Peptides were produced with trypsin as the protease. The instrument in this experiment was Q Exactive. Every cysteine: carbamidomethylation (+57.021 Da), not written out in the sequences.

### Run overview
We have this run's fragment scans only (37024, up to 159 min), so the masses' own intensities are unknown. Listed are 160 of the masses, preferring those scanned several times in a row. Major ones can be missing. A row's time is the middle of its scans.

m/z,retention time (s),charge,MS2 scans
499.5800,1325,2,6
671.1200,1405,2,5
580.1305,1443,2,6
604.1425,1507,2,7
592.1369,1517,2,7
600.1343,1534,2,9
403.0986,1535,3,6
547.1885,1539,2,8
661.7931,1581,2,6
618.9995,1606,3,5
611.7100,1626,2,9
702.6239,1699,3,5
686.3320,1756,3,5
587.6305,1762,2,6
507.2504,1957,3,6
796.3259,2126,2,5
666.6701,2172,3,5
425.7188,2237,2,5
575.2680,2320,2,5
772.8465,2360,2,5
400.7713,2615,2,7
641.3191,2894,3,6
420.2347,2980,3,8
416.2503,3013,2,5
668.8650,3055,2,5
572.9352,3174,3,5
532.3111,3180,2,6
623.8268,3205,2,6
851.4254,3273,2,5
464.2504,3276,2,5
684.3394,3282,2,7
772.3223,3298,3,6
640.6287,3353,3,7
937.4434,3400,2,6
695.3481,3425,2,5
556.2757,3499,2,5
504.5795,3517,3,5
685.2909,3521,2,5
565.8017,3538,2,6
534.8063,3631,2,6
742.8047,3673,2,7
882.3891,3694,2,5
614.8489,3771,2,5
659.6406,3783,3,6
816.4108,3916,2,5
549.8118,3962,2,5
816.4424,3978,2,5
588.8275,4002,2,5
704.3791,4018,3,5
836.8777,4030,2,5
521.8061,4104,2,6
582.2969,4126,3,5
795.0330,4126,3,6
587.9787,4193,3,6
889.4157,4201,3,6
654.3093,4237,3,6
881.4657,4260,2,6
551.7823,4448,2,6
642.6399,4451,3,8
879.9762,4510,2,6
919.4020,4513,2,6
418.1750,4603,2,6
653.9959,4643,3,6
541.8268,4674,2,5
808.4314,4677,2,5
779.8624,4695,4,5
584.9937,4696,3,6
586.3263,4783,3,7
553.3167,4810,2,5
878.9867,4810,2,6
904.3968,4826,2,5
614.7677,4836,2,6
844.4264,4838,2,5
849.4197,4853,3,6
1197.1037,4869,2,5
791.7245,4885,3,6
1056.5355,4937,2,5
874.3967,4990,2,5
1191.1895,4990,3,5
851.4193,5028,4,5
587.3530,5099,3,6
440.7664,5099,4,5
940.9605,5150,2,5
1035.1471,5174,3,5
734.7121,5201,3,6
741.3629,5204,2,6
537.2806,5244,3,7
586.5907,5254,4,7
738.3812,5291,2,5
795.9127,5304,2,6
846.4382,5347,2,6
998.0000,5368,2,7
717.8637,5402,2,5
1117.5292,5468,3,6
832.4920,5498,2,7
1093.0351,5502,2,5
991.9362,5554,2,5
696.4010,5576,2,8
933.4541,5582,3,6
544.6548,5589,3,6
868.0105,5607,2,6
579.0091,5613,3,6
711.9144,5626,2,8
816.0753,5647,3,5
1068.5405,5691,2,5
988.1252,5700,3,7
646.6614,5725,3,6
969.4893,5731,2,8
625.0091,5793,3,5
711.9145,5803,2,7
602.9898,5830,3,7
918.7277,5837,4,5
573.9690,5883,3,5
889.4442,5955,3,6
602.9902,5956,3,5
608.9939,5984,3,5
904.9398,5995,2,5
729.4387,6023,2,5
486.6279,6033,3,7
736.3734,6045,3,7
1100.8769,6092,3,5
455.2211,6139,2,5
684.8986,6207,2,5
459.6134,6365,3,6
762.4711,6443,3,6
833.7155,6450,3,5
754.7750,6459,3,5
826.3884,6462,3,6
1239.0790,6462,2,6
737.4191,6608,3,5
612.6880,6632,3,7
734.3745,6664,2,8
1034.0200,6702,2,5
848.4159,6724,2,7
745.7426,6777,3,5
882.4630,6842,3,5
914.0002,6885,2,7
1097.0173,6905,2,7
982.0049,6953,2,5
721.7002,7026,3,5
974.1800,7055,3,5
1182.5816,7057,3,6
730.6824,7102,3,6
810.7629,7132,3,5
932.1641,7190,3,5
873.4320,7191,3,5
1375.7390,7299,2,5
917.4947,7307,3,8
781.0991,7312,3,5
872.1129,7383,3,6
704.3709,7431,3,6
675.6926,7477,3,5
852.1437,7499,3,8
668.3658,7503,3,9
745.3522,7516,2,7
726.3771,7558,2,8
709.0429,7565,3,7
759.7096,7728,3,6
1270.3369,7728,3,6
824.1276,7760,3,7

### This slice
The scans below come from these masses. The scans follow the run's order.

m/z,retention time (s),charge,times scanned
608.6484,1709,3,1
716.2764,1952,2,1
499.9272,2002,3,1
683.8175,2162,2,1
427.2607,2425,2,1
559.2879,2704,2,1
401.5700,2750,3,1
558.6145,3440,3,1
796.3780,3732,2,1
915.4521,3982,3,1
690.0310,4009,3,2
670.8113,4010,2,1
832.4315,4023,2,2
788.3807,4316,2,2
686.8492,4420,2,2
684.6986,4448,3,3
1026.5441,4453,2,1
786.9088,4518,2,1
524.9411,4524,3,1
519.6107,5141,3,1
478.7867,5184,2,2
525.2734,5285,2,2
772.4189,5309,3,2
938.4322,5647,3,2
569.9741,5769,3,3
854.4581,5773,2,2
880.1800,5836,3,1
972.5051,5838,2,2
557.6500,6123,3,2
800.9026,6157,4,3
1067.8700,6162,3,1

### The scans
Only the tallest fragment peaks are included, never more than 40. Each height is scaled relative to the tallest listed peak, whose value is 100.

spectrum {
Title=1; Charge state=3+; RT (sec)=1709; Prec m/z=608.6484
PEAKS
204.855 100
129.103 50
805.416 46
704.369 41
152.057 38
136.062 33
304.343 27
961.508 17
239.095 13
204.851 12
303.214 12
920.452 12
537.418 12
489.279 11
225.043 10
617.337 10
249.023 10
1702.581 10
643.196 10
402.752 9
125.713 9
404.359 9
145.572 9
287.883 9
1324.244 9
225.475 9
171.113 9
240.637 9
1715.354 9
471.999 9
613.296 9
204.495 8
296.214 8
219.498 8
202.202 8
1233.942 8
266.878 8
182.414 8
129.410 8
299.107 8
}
Peptide: KSQLSM[Oxidation]TAGVTSQADRK (90%)
What each peak is: y1-H2O (129.103) | y7 (805.416) | y6 (704.369) | y9 (961.508) | y2 (303.214) | b9 (920.452) | y4 (489.279) | y5 (617.337)

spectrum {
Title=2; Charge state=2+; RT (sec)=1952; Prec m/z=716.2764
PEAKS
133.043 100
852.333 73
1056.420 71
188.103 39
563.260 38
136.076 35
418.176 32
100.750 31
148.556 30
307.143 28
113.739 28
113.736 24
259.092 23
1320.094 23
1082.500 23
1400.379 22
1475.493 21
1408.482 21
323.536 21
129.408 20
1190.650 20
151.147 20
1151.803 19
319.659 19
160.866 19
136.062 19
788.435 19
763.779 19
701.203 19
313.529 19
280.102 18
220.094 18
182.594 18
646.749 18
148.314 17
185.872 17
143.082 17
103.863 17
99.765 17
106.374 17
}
Peptide: NTCGFCEGAQCK (90%)
What each peak is: imm. C(cam) (133.043) | y7 (852.333) | y9 (1056.420) | a2 (188.103) | y5 (563.260) | y3-NH3 (418.176) | y2 (307.143)

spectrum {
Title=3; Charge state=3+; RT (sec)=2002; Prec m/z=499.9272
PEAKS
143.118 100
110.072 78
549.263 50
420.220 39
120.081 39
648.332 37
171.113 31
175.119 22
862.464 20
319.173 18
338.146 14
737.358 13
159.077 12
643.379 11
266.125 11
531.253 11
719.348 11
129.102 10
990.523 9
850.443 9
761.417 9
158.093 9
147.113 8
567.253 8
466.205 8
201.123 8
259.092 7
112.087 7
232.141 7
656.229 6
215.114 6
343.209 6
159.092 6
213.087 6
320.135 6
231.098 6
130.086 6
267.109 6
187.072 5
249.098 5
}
Peptide: AVAEHQTLVETSGR (99%)
What each peak is: a2 (143.118) | imm. H (110.072) | y5 (549.263) | y4 (420.220) | y6 (648.332) | b2 (171.113) | y1 (175.119) | y8 (862.464) | y3 (319.173) | int. AEH (338.146) | b7 (737.358) | int. HQ (266.125) | y5-H2O (531.253) | b7-H2O (719.348) | y9 (990.523) | b8 (850.443) | y7 (761.417) | y1-NH3 (158.093) | int. AEHQ (466.205) | imm. R-NH3 (112.087) | y2 (232.141) | y2-NH3 (215.114) | int. ET-H2O (213.087) | int. AEH-H2O (320.135) | int. ET (231.098) | int. EH (267.109) | int. EH-H2O (249.098)

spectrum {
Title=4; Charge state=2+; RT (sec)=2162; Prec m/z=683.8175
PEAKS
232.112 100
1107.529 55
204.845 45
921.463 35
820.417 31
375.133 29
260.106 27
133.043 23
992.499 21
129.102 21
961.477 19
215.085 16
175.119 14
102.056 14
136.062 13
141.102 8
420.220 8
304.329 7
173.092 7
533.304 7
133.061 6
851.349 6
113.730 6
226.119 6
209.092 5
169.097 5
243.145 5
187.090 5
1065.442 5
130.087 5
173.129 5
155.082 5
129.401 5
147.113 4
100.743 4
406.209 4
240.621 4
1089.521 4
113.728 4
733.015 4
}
Peptide: no reliable match

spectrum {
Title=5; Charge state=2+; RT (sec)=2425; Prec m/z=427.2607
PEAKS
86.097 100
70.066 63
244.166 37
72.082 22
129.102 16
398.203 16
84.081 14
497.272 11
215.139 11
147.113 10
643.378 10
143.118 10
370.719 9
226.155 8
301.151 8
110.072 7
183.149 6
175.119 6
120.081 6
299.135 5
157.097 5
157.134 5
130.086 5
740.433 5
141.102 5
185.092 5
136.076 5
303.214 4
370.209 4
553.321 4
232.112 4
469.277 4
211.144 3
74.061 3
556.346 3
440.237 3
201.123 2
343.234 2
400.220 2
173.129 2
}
Peptide: LPSNVVPK (99%)
What each peak is: imm. L/I (86.097) | imm. P (70.066) | y2 (244.166) | imm. V (72.082) | y1-H2O (129.102) | int. PSNV (398.203) | imm. K-NH3 (84.081) | int. PSNVV (497.272) | y1 (147.113) | y6 (643.378) | y7++ (370.719) | y2-H2O (226.155) | int. SNV (301.151) | a2 (183.149) | int. PSN (299.135) | int. PS-CO (157.097) | y1-NH3 (130.086) | y7 (740.433) | int. PS (185.092) | b2 (211.144) | y5 (556.346) | y3 (343.234) | int. SNVV (400.220)

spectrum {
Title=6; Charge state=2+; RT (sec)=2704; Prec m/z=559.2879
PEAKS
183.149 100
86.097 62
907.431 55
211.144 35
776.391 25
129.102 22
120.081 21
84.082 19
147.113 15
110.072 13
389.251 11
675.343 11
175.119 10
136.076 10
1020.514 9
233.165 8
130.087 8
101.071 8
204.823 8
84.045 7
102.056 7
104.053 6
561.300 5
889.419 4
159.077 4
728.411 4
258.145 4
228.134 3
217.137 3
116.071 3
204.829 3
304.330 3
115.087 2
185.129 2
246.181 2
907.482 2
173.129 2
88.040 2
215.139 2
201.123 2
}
Peptide: PIMTNGDLTR (99%)
What each peak is: a2 (183.149) | imm. L/I (86.097) | y8 (907.431) | b2 (211.144) | y7 (776.391) | y3 (389.251) | y6 (675.343) | y1 (175.119) | y9 (1020.514) | imm. M (104.053) | y5 (561.300) | y8-H2O (889.419) | imm. D (88.040) | int. LT (215.139)

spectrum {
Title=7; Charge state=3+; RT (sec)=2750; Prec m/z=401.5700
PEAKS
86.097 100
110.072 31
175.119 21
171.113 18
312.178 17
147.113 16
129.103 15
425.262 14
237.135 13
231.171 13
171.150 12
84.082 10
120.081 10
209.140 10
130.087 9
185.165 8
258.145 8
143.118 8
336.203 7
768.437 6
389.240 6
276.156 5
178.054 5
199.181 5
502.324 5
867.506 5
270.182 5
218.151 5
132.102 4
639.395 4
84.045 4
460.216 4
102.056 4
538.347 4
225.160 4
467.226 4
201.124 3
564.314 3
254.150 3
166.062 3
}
Peptide: VVHVETLIHR (90%)
What each peak is: imm. L/I (86.097) | imm. H (110.072) | y1 (175.119) | y2 (312.178) | y3 (425.262) | int. VH (237.135) | a2 (171.150) | int. VH-CO (209.140) | b3 (336.203) | y6 (768.437) | y7 (867.506) | y5 (639.395) | imm. E-H2O (84.045) | imm. E (102.056) | y4 (538.347) | int. HVET (467.226) | b5 (564.314)

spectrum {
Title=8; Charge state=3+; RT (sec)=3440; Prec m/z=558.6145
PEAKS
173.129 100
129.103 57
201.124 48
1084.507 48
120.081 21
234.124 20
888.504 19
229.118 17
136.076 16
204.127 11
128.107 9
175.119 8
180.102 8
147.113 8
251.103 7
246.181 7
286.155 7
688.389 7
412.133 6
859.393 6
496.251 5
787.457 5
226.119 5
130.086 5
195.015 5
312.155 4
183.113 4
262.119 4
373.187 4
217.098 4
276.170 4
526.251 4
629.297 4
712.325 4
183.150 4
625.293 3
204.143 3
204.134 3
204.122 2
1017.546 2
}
Peptide: TVNFKPQFSESAYR (98%)
What each peak is: a2 (173.129) | b2 (201.124) | y9 (1084.507) | imm. F (120.081) | int. NF-CO (234.124) | imm. Y (136.076) | y1 (175.119) | y7 (859.393) | y4 (496.251) | int. PQ (226.119) | b2-H2O (183.113) | int. NF (262.119) | int. PQF (373.187) | int. FK (276.170) | y6 (712.325) | y5 (625.293)
Looks chimeric with: VETVDDLVVK [z=2] - y1 (147.113) | b2 (229.118) | y2 (246.181) | y6 (688.389) | y7 (787.457) | y8 (888.504) | y9 (1017.546)

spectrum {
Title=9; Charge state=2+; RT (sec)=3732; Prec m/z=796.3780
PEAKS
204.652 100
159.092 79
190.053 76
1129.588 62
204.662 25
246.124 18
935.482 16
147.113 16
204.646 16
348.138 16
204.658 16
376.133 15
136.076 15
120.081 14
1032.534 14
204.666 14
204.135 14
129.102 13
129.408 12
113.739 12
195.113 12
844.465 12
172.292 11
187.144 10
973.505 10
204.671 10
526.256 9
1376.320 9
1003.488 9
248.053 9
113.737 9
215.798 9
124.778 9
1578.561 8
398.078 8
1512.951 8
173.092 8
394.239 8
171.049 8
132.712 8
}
Peptide: [Acetyl]-M[Oxidation]WSPPPKYDDLGK (99%)
What each peak is: imm. W (159.092) | b1 (190.053) | y10 (1129.588) | y8 (935.482) | y1 (147.113) | a2 (348.138) | b2 (376.133) | imm. Y (136.076) | y9 (1032.534) | y2 (204.135) | y1-H2O (129.102) | int. PP (195.113)

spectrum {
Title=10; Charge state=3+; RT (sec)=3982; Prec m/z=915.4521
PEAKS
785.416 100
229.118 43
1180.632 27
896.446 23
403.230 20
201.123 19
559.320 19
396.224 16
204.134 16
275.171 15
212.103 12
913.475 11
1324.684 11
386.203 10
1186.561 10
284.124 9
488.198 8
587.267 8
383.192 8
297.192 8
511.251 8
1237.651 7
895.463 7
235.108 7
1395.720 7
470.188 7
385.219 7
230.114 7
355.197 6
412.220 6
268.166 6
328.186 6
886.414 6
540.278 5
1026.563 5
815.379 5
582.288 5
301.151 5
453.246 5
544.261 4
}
Peptide: VEVGSDLDATQAYASGPGLQPEGVQAGK (99%)
What each peak is: y8 (785.416) | b2 (229.118) | y12 (1180.632) | y9-NH3 (896.446) | y4 (403.230) | a2 (201.123) | y6 (559.320) | int. PGLQ (396.224) | y2 (204.134) | y3 (275.171) | int. GPG (212.103) | y9 (913.475) | y14 (1324.684) | y4-NH3 (386.203) | b12 (1186.561) | int. PEG (284.124) | b6 (587.267) | int. PEGV (383.192) | int. PEGVQ (511.251) | y13 (1237.651) | y9-H2O (895.463) | int. AY (235.108) | y15 (1395.720) | y4-H2O (385.219) | int. TQ (230.114) | int. PGL (268.166) | b3 (328.186) | b9 (886.414) | y10 (1026.563) | b8 (815.379) | int. PEGVQA (582.288) | int. ATQ (301.151)

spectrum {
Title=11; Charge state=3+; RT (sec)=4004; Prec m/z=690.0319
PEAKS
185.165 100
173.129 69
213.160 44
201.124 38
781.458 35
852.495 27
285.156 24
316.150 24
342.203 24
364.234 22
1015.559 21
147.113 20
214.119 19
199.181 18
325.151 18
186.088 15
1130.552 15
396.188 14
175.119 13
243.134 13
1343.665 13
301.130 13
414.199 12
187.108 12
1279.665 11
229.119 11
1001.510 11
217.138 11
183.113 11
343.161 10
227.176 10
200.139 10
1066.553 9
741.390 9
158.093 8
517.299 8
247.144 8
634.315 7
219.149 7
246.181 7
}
Peptide: VIEVNAVNVELM[Oxidation]SHGDVVK (99%)
What each peak is: a2 (185.165) | y3++ (173.129) | b2 (213.160) | int. EV-CO (201.124) | int. VNA (285.156) | b3 (342.203) | y1 (147.113) | int. VN (214.119) | int. EVN-H2O (325.151) | int. NA (186.088) | y10 (1130.552) | int. IE (243.134) | y12 (1343.665) | int. EVNA (414.199) | y12-CH4SO (1279.665) | int. EV (229.119) | y9 (1001.510) | int. EVN (343.161) | y10-CH4SO (1066.553) | y7 (741.390) | int. NA-CO (158.093) | y5 (517.299) | y2 (246.181)
Looks chimeric with: ILHYAPPLDLAR [z=2] - y1 (175.119) | b2 (227.176) | b3 (364.234) | y7 (781.458) | y8 (852.495) | y9 (1015.559)

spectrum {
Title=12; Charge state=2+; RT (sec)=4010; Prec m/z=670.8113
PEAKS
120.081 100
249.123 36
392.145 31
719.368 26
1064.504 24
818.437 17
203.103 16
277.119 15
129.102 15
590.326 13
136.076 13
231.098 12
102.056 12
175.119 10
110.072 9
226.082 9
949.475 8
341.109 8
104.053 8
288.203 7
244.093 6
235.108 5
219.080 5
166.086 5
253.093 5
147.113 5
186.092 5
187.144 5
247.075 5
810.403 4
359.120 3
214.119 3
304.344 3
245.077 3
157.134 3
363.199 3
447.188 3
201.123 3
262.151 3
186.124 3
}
Peptide: FEDMVENLTSR (99%)
What each peak is: imm. F (120.081) | a2 (249.123) | b3 (392.145) | y6 (719.368) | y9 (1064.504) | y7 (818.437) | b2 (277.119) | y5 (590.326) | imm. E (102.056) | y1 (175.119) | int. EN-H2O (226.082) | y8 (949.475) | imm. M (104.053) | int. EN (244.093) | int. DM-CO (219.080) | int. DM (247.075) | int. ED (245.077) | y3 (363.199) | y2 (262.151)

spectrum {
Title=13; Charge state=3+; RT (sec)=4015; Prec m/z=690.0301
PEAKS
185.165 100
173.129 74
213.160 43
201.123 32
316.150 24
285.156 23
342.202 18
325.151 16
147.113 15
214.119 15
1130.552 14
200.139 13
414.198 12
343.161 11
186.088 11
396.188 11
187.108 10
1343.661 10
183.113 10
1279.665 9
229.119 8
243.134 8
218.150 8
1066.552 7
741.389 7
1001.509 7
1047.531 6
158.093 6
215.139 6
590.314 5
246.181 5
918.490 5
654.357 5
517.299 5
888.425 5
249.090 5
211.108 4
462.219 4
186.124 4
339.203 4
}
Same precursor as scan 11 and at about the same time. The peaks in common include scan 11's y1, y2, y3++, y5, y7, y9, y10 and y12.
Peptide: VIEVNAVNVELM[Oxidation]SHGDVVK (99%)
What each peak is: a2 (185.165) | y3++ (173.129) | b2 (213.160) | int. EV-CO (201.123) | int. VNA (285.156) | b3 (342.202) | int. EVN-H2O (325.151) | y1 (147.113) | int. VN (214.119) | y10 (1130.552) | int. EVNA (414.198) | int. EVN (343.161) | int. NA (186.088) | y12 (1343.661) | y12-CH4SO (1279.665) | int. EV (229.119) | int. IE (243.134) | y10-CH4SO (1066.552) | y7 (741.389) | y9 (1001.509) | int. NA-CO (158.093) | int. IE-CO (215.139) | y2 (246.181) | y6 (654.357) | y5 (517.299) | y8 (888.425) | int. EV-H2O (211.108) | int. VN-CO (186.124)

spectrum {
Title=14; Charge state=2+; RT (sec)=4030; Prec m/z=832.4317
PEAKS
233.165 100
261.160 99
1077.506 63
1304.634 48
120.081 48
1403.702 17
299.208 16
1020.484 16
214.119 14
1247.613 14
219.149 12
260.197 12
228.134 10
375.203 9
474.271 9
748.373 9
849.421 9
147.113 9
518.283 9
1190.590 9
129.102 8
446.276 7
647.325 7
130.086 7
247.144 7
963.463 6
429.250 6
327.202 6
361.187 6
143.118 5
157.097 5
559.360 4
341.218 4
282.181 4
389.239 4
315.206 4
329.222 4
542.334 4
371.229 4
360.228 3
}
Peptide: IFVGGLGGNTTEEELK (99%)
What each peak is: a2 (233.165) | b2 (261.160) | y10 (1077.506) | y13 (1304.634) | imm. F (120.081) | y14 (1403.702) | y9 (1020.484) | int. VGG (214.119) | y12 (1247.613) | int. FV-CO (219.149) | y2 (260.197) | int. GGL (228.134) | b5 (474.271) | y6 (748.373) | y7 (849.421) | y1 (147.113) | y4 (518.283) | y11 (1190.590) | y1-H2O (129.102) | a5 (446.276) | y5 (647.325) | y1-NH3 (130.086) | int. FV (247.144) | y8 (963.463) | int. VGGL (327.202) | int. FVGG (361.187) | int. VG (157.097) | y3 (389.239) | y3-H2O (371.229) | b3 (360.228)

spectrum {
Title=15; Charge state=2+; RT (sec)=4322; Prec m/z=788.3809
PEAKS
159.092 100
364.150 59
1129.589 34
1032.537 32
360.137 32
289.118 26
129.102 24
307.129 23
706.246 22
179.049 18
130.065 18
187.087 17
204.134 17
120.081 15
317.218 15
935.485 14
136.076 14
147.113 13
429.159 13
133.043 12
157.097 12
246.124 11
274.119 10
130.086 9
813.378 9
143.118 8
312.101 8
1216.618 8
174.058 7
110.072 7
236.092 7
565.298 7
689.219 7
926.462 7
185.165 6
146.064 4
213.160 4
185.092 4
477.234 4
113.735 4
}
Relative to scan 9, the neutral mass is about 15.99 Da lighter. The peaks in common include scan 9's y1, y2, y8, y9 and y10. Shifted by that mass: scan 9's b1 to 174.058, b2 to 360.137.
Peptide: [Acetyl]-MWSPPPKYDDLGK (99%)
What each peak is: imm. W (159.092) | y10 (1129.589) | y9 (1032.537) | b2 (360.137) | y1-H2O (129.102) | y2 (204.134) | y3 (317.218) | y8 (935.485) | imm. Y (136.076) | y1 (147.113) | b3-H2O (429.159) | int. SP-CO (157.097) | int. WS-CO (246.124) | int. WS (274.119) | y1-NH3 (130.086) | y11 (1216.618) | b1 (174.058) | y10++ (565.298) | a1 (146.064) | int. SP (185.092)

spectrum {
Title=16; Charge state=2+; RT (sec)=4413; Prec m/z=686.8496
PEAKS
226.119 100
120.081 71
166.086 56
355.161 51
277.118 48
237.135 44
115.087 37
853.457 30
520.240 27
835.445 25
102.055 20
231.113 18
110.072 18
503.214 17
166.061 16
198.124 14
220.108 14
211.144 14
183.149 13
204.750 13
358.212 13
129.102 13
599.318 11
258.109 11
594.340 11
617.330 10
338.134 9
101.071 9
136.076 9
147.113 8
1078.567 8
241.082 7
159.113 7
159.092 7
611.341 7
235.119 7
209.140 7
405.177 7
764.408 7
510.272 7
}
Peptide: VHPLFSTAPQEF (90%)
What each peak is: int. PQ (226.119) | imm. F (120.081) | y1 (166.086) | int. PQE (355.161) | y2-H2O (277.118) | b2 (237.135) | b8 (853.457) | y4 (520.240) | b8-H2O (835.445) | imm. E (102.055) | imm. H (110.072) | y4-NH3 (503.214) | int. PQ-CO (198.124) | int. PL (211.144) | int. PL-CO (183.149) | int. PLF (358.212) | int. QE (258.109) | b5 (594.340) | int. PLFSTA (617.330) | imm. Q (101.071) | b10 (1078.567) | int. HP (235.119) | a2 (209.140) | y3-H2O (405.177) | b7-H2O (764.408)

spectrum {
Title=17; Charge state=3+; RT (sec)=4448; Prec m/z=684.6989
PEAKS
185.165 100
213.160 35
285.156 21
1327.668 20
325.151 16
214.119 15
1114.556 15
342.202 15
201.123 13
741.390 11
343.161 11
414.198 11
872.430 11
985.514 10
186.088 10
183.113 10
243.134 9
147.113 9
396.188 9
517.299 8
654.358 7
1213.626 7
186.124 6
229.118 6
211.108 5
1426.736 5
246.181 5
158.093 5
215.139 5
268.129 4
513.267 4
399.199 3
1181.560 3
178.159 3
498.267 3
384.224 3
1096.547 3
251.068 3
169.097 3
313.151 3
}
Against scan 13, this peptide measures about 15.99 Da lighter. Recurring here: scan 13's b2, b3, y1, y2, y5, y6 and y7. Moved by the same mass: that scan's y8 to 872.430, y9 to 985.514, y10 to 1114.556, y12 to 1327.668.
Peptide: VIEVNAVNVELMSHGDVVK (99%)
What each peak is: a2 (185.165) | b2 (213.160) | int. VNA (285.156) | y12 (1327.668) | int. EVN-H2O (325.151) | int. VN (214.119) | y10 (1114.556) | b3 (342.202) | int. EV-CO (201.123) | y7 (741.390) | int. EVN (343.161) | int. EVNA (414.198) | y8 (872.430) | y9 (985.514) | int. NA (186.088) | int. IE (243.134) | y1 (147.113) | y5 (517.299) | y6 (654.358) | y11 (1213.626) | int. VN-CO (186.124) | int. EV (229.118) | int. EV-H2O (211.108) | y13 (1426.736) | y2 (246.181) | int. NA-CO (158.093) | int. IE-CO (215.139) | int. NAVN (399.199) | int. VNAV (384.224) | y10-H2O (1096.547)

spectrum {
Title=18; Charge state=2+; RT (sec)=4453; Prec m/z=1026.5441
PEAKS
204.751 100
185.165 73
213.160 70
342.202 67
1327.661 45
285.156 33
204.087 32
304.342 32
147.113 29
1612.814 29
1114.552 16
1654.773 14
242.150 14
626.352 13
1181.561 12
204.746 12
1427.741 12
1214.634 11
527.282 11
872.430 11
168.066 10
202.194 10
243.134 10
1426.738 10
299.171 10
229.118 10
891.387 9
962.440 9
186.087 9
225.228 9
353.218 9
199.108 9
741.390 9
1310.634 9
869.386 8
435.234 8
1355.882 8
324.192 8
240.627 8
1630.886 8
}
The same neutral mass as scan 17, at another charge and at about the same time. Shared peaks include scan 17's b2, b3, y1, y7, y8, y10, y12 and y13.
Peptide: VIEVNAVNVELMSHGDVVK (90%)
What each peak is: a2 (185.165) | b2 (213.160) | b3 (342.202) | y12 (1327.661) | int. VNA (285.156) | y1 (147.113) | y10 (1114.552) | b6 (626.352) | y13 isotope (1427.741) | y8 (872.430) | int. IE (243.134) | y13 (1426.738) | int. EV (229.118) | int. NA (186.087) | y7 (741.390) | y12-NH3 (1310.634) | b3-H2O (324.192)

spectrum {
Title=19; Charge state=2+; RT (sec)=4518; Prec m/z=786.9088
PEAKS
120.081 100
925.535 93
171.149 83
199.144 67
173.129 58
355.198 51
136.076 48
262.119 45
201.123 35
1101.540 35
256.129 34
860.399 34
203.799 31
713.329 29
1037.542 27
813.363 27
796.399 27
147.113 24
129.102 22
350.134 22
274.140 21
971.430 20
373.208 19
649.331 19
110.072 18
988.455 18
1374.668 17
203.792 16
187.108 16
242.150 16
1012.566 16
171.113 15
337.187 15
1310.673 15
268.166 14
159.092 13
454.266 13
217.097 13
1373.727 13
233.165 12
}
Peptide: VVSSVLQFGNM[Oxidation]TFK (99%)
What each peak is: imm. F (120.081) | a2 (171.149) | b2 (199.144) | b4-H2O (355.198) | y9 (1101.540) | int. VSS-H2O (256.129) | y7 (860.399) | y6 (713.329) | y9-CH4SO (1037.542) | y7-CH4SO (796.399) | y1 (147.113) | y1-H2O (129.102) | int. VSS (274.140) | y8-NH3 (971.430) | b4 (373.208) | y6-CH4SO (649.331) | y8 (988.455) | y12 (1374.668) | int. VS (187.108) | int. LQ (242.150) | y12-CH4SO (1310.673) | b3-H2O (268.166) | b5-H2O (454.266)

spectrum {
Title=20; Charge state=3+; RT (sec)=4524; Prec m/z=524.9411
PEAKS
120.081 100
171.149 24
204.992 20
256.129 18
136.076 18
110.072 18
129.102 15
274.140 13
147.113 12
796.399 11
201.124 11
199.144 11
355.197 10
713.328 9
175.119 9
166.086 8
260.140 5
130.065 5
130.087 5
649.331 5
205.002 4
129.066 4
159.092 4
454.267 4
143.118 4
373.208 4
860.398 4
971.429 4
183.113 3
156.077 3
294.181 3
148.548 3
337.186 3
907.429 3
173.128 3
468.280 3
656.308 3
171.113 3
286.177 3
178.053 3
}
The same neutral mass as scan 19, in a different charge state and at about the same time. The peaks in common include scan 19's b2, b4, y1, y6 and y7.
Peptide: VVSSVLQFGNM[Oxidation]TFK (99%)
What each peak is: imm. F (120.081) | a2 (171.149) | int. VSS-H2O (256.129) | y1-H2O (129.102) | int. VSS (274.140) | y1 (147.113) | y7-CH4SO (796.399) | b2 (199.144) | b4-H2O (355.197) | y6 (713.328) | y1-NH3 (130.087) | y6-CH4SO (649.331) | b5-H2O (454.267) | b4 (373.208) | y7 (860.398) | y8-NH3 (971.429) | y2 (294.181) | y5 (656.308) | b3 (286.177)

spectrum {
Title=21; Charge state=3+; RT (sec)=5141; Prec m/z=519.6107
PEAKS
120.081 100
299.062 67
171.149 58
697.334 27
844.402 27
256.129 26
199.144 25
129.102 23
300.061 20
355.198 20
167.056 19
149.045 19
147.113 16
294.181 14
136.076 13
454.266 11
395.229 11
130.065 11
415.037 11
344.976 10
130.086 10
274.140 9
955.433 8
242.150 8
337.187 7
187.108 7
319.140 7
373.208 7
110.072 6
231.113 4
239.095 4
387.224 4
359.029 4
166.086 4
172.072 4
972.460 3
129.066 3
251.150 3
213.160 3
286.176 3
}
Relative to scan 20, this peptide measures about 15.99 Da lighter. The peaks in common include scan 20's b2, b3, b4, y1 and y2. Shifted by that mass: scan 20's y6 to 697.334, y7 to 844.402.
Peptide: VVSSVLQFGNMTFK (99%)
What each peak is: imm. F (120.081) | a2 (171.149) | y6 (697.334) | y7 (844.402) | int. VSS-H2O (256.129) | b2 (199.144) | y1-H2O (129.102) | b4-H2O (355.198) | y1 (147.113) | y2 (294.181) | b5-H2O (454.266) | y3 (395.229) | y1-NH3 (130.086) | int. VSS (274.140) | y8-NH3 (955.433) | int. LQ (242.150) | int. VS (187.108) | int. FGN (319.140) | b4 (373.208) | int. SSVL (387.224) | int. GN (172.072) | y8 (972.460) | int. VL (213.160) | b3 (286.176)

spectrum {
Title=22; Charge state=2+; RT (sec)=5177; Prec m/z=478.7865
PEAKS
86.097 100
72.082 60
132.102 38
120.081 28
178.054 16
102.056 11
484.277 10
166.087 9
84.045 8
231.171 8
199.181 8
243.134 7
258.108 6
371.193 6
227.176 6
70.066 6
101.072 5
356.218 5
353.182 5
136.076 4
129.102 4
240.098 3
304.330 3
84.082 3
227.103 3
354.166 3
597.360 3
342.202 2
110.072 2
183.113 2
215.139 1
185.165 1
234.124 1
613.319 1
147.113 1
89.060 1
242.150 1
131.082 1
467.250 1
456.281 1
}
Peptide: LLEQIEVL (99%)
What each peak is: imm. L/I (86.097) | imm. V (72.082) | y1 (132.102) | imm. E (102.056) | b4 (484.277) | imm. E-H2O (84.045) | y2 (231.171) | a2 (199.181) | int. LE (243.134) | int. EQ (258.108) | int. LEQ (371.193) | b2 (227.176) | imm. Q (101.072) | b3 (356.218) | int. LEQ-H2O (353.182) | int. EQ-H2O (240.098) | b5 (597.360) | y3-H2O (342.202) | int. LE-CO (215.139) | int. QI (242.150) | b4-NH3 (467.250) | a4 (456.281)

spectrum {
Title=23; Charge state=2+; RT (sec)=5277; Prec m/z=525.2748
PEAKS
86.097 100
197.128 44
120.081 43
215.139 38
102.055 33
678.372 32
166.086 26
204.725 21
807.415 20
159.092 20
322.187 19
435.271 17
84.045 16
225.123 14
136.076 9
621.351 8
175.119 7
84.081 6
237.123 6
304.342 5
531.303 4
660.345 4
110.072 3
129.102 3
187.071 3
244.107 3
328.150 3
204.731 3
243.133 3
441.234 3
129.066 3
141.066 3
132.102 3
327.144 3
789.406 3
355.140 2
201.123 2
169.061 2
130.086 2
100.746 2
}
Peptide: ELEGWIRF (99%)
What each peak is: imm. L/I (86.097) | imm. F (120.081) | a2 (215.139) | a1 (102.055) | y5 (678.372) | y1 (166.086) | y6 (807.415) | imm. W (159.092) | y2 (322.187) | y3 (435.271) | imm. E-H2O (84.045) | b2-H2O (225.123) | y4 (621.351) | int. EG (187.071) | int. GW (244.107) | b2 (243.133) | y6-H2O (789.406) | int. EG-H2O (169.061)

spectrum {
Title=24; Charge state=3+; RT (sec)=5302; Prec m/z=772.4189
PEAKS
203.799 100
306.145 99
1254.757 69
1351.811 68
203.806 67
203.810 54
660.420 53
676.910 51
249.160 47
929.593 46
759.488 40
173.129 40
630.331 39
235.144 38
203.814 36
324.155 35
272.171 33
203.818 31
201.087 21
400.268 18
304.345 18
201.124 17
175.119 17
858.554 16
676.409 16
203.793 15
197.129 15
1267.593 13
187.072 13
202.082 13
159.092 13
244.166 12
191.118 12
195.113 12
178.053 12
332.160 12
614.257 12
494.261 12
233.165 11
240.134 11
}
Peptide: TGFAEGSLSNPPEVAVVFLKPR (90%)
What each peak is: b3 (306.145) | y11 (1254.757) | y12 (1351.811) | y5 (660.420) | y8 (929.593) | y6 (759.488) | int. PPE (324.155) | y2 (272.171) | y3 (400.268) | y1 (175.119) | y7 (858.554) | y12++ (676.409) | int. PPEVA (494.261)

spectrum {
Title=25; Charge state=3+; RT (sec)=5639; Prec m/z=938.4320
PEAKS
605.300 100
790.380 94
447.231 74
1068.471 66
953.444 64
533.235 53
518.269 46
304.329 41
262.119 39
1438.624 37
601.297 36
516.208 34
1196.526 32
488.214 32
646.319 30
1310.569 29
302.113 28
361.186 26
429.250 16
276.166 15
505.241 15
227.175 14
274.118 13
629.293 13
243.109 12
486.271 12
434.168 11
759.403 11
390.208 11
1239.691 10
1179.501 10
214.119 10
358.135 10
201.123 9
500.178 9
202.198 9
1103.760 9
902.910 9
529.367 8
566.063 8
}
Peptide: GDFNVILVDWSEGANQDYGQSAGNTR (99%)
What each peak is: y6 (605.300) | y8 (790.380) | y4 (447.231) | y10 (1068.471) | y9 (953.444) | b5 (533.235) | y5 (518.269) | int. FN (262.119) | y14 (1438.624) | b5-NH3 (516.208) | y11 (1196.526) | int. VDWS (488.214) | b6 (646.319) | y12 (1310.569) | b3-H2O (302.113) | int. FNV (361.186) | y2 (276.166) | a5 (505.241) | int. IL (227.175) | int. WS (274.118) | b6-NH3 (629.293) | int. NQ (243.109) | b4 (434.168) | b7 (759.403) | y3 (390.208) | y11-NH3 (1179.501) | int. NV (214.119) | int. NQD (358.135)

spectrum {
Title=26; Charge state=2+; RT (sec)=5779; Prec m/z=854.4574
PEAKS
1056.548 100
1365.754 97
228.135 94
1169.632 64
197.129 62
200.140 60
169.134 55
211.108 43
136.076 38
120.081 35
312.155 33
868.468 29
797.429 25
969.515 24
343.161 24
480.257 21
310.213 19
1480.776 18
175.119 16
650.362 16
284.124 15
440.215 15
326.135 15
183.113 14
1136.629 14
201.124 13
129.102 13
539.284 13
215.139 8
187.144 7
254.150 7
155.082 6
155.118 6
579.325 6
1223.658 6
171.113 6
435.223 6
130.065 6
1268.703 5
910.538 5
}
Peptide: NLDPVISTAFAVAAYR (99%)
What each peak is: y10 (1056.548) | y13 (1365.754) | b2 (228.135) | y11 (1169.632) | int. PV (197.129) | a2 (200.140) | int. PV-CO (169.134) | b2-NH3 (211.108) | imm. Y (136.076) | imm. F (120.081) | int. DPV (312.155) | y8 (868.468) | y7 (797.429) | y9 (969.515) | b3 (343.161) | y4 (480.257) | int. PVI (310.213) | y14 (1480.776) | y1 (175.119) | y6 (650.362) | b4 (440.215) | b3-NH3 (326.135) | int. IS-H2O (183.113) | int. IS (201.124) | b5 (539.284) | y5 (579.325) | int. AV (171.113) | y12 (1268.703)

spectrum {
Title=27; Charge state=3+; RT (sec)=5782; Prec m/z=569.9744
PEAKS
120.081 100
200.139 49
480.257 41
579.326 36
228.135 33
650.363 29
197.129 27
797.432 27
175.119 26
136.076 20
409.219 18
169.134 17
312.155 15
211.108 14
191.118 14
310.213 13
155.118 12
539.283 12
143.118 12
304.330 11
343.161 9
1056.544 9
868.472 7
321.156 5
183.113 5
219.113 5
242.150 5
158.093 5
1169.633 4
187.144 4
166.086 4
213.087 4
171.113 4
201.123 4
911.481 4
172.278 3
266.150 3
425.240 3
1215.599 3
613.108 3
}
The same neutral mass as scan 26, at another charge and at about the same time. Shared peaks include scan 26's y1, y4, y5, y6, y7, y8, y10 and y11.
Peptide: NLDPVISTAFAVAAYR (99%)
What each peak is: imm. F (120.081) | a2 (200.139) | y4 (480.257) | y5 (579.326) | b2 (228.135) | y6 (650.363) | int. PV (197.129) | y7 (797.432) | y1 (175.119) | imm. Y (136.076) | y3 (409.219) | int. PV-CO (169.134) | int. DPV (312.155) | b2-NH3 (211.108) | int. AF-CO (191.118) | int. PVI (310.213) | b5 (539.283) | int. AV-CO (143.118) | b3 (343.161) | y10 (1056.544) | y8 (868.472) | y2-NH3 (321.156) | int. IS-H2O (183.113) | int. AF (219.113) | int. AVA (242.150) | y1-NH3 (158.093) | y11 (1169.633) | int. DP (213.087) | int. AV (171.113) | int. IS (201.123) | b9 (911.481) | int. LDPV (425.240)

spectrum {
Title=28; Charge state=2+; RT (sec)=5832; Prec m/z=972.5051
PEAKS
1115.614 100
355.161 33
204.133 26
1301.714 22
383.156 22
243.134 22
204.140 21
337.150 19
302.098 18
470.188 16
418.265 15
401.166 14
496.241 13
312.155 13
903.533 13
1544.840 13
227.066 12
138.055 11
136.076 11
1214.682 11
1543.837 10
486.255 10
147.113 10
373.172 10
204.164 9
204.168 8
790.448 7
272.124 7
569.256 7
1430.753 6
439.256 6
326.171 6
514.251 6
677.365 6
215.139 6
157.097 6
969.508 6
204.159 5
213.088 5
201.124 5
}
Peptide: EDGVLESVPDILCVSAIK (99%)
What each peak is: y10 (1115.614) | y12 (1301.714) | b4-H2O (383.156) | int. LE (243.134) | b3 (302.098) | y4 (418.265) | b4 (401.166) | b5-H2O (496.241) | int. VPD (312.155) | y8 (903.533) | y14 isotope (1544.840) | b2-H2O (227.066) | y11 (1214.682) | y14 (1543.837) | a5 (486.255) | y1 (147.113) | a4 (373.172) | y7 (790.448) | int. DGV (272.124) | y13 (1430.753) | int. PDIL (439.256) | int. PDI (326.171) | b5 (514.251) | y6 (677.365) | int. LE-CO (215.139) | int. GV (157.097) | int. PD (213.088)

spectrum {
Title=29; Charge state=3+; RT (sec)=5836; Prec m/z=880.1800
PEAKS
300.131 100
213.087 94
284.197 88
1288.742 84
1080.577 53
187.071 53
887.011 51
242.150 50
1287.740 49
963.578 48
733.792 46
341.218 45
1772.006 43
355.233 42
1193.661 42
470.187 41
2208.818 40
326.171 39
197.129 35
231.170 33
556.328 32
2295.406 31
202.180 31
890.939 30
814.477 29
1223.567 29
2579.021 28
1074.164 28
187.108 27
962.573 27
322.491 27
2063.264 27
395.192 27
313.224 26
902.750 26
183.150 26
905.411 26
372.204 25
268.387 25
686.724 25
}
Peptide: LGIAVNGQIPGPTLIIHEGQEVLIR selected as M+1 (85%)
What each peak is: int. NGQ (300.131) | b3 (284.197) | y11-H2O (1288.742) | y9 (1080.577) | int. GIA (242.150) | int. GIAV (341.218) | y16 (1772.006) | b4 (355.233) | y10 (1193.661) | y7 (814.477)

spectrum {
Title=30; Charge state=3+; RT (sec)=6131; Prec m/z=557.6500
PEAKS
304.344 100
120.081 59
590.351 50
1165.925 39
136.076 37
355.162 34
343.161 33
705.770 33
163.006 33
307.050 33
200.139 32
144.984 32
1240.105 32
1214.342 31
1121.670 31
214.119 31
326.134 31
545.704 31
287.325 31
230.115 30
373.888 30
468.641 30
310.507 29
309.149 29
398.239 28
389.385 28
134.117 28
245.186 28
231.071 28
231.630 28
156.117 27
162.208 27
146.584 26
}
Peptide: VNEIVEVANIISTAAK (60%)
What each peak is: y6 (590.351) | b3 (343.161) | y2-H2O (200.139) | b2 (214.119) | b3-NH3 (326.134)

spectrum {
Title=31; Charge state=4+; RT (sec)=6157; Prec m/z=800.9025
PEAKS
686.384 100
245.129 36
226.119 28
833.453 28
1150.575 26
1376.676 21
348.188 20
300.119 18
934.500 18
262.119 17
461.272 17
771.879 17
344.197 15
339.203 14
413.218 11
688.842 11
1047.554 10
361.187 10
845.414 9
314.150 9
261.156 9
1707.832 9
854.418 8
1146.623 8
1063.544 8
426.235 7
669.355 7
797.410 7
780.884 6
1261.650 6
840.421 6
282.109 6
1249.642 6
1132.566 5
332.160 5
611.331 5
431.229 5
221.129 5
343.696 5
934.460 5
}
Peptide: FNVLHWHIVDDPSFPFVSETFPQLSNK (99%)
What each peak is: y6 (686.384) | int. FP (245.129) | int. PQ (226.119) | y7 (833.453) | y10 (1150.575) | b11 (1376.676) | y3 (348.188) | int. DPS (300.119) | y8 (934.500) | b2 (262.119) | y4 (461.272) | b13-H2O++ (771.879) | int. PFV (344.197) | int. PQL (339.203) | b11++ (688.842) | b8 (1047.554) | b3 (361.187) | b14-H2O++ (845.414) | int. PSF-H2O (314.150) | y2 (261.156) | b14 (1707.832) | b14++ (854.418) | b9 (1146.623) | y9 (1063.544) | int. PQLS (426.235) | y6-NH3 (669.355) | b6 (797.410) | b13++ (780.884) | b10 (1261.650) | int. DPS-H2O (282.109) | y11 (1249.642) | y10-H2O (1132.566) | int. PSF (332.160) | b5 (611.331) | int. PFVS (431.229) | y6++ (343.696)

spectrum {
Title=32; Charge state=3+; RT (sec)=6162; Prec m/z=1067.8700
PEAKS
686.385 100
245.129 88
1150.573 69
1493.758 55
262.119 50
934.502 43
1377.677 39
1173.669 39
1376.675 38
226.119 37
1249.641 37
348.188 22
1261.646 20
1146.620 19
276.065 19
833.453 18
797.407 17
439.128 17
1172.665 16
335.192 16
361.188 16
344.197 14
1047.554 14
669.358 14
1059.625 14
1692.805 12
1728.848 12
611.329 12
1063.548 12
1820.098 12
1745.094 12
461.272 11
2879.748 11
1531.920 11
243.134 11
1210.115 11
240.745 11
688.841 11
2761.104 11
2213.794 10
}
Peptide: FNVLHWHIVDDPSFPFVSETFPQLSNK selected as M+1 (99%)
What each peak is: y6 (686.385) | int. FP (245.129) | y10 (1150.573) | y13 (1493.758) | b2 (262.119) | y8 (934.502) | b11 isotope (1377.677) | b11 (1376.675) | int. PQ (226.119) | y11 (1249.641) | y3 (348.188) | b10 (1261.646) | b9 (1146.620) | y7 (833.453) | b6 (797.407) | b3 (361.188) | int. PFV (344.197) | b8 (1047.554) | y6-NH3 (669.358) | b5 (611.329) | y9 (1063.548) | y4 (461.272) | b11++ (688.841)

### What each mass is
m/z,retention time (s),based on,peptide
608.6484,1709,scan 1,KSQLSM[Oxidation]TAGVTSQADRK
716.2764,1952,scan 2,NTCGFCEGAQCK
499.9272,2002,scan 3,AVAEHQTLVETSGR
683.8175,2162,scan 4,no label
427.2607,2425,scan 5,LPSNVVPK
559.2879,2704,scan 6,PIMTNGDLTR
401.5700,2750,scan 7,VVHVETLIHR
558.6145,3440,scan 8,TVNFKPQFSESAYR
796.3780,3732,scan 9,[Acetyl]-M[Oxidation]WSPPPKYDDLGK
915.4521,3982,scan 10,VEVGSDLDATQAYASGPGLQPEGVQAGK
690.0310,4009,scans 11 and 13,VIEVNAVNVELM[Oxidation]SHGDVVK
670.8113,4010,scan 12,FEDMVENLTSR
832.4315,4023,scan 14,IFVGGLGGNTTEEELK
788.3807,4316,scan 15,[Acetyl]-MWSPPPKYDDLGK
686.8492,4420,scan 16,VHPLFSTAPQEF
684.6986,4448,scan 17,VIEVNAVNVELMSHGDVVK
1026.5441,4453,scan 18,VIEVNAVNVELMSHGDVVK
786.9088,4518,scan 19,VVSSVLQFGNM[Oxidation]TFK
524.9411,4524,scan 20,VVSSVLQFGNM[Oxidation]TFK
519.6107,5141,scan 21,VVSSVLQFGNMTFK
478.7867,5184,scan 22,LLEQIEVL
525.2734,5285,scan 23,ELEGWIRF
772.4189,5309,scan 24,TGFAEGSLSNPPEVAVVFLKPR
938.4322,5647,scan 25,GDFNVILVDWSEGANQDYGQSAGNTR
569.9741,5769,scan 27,NLDPVISTAFAVAAYR
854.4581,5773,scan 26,NLDPVISTAFAVAAYR
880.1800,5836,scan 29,LGIAVNGQIPGPTLIIHEGQEVLIR selected as M+1
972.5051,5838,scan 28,EDGVLESVPDILCVSAIK
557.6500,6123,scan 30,VNEIVEVANIISTAAK (uncertain)
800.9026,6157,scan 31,FNVLHWHIVDDPSFPFVSETFPQLSNK
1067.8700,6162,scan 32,FNVLHWHIVDDPSFPFVSETFPQLSNK selected as M+1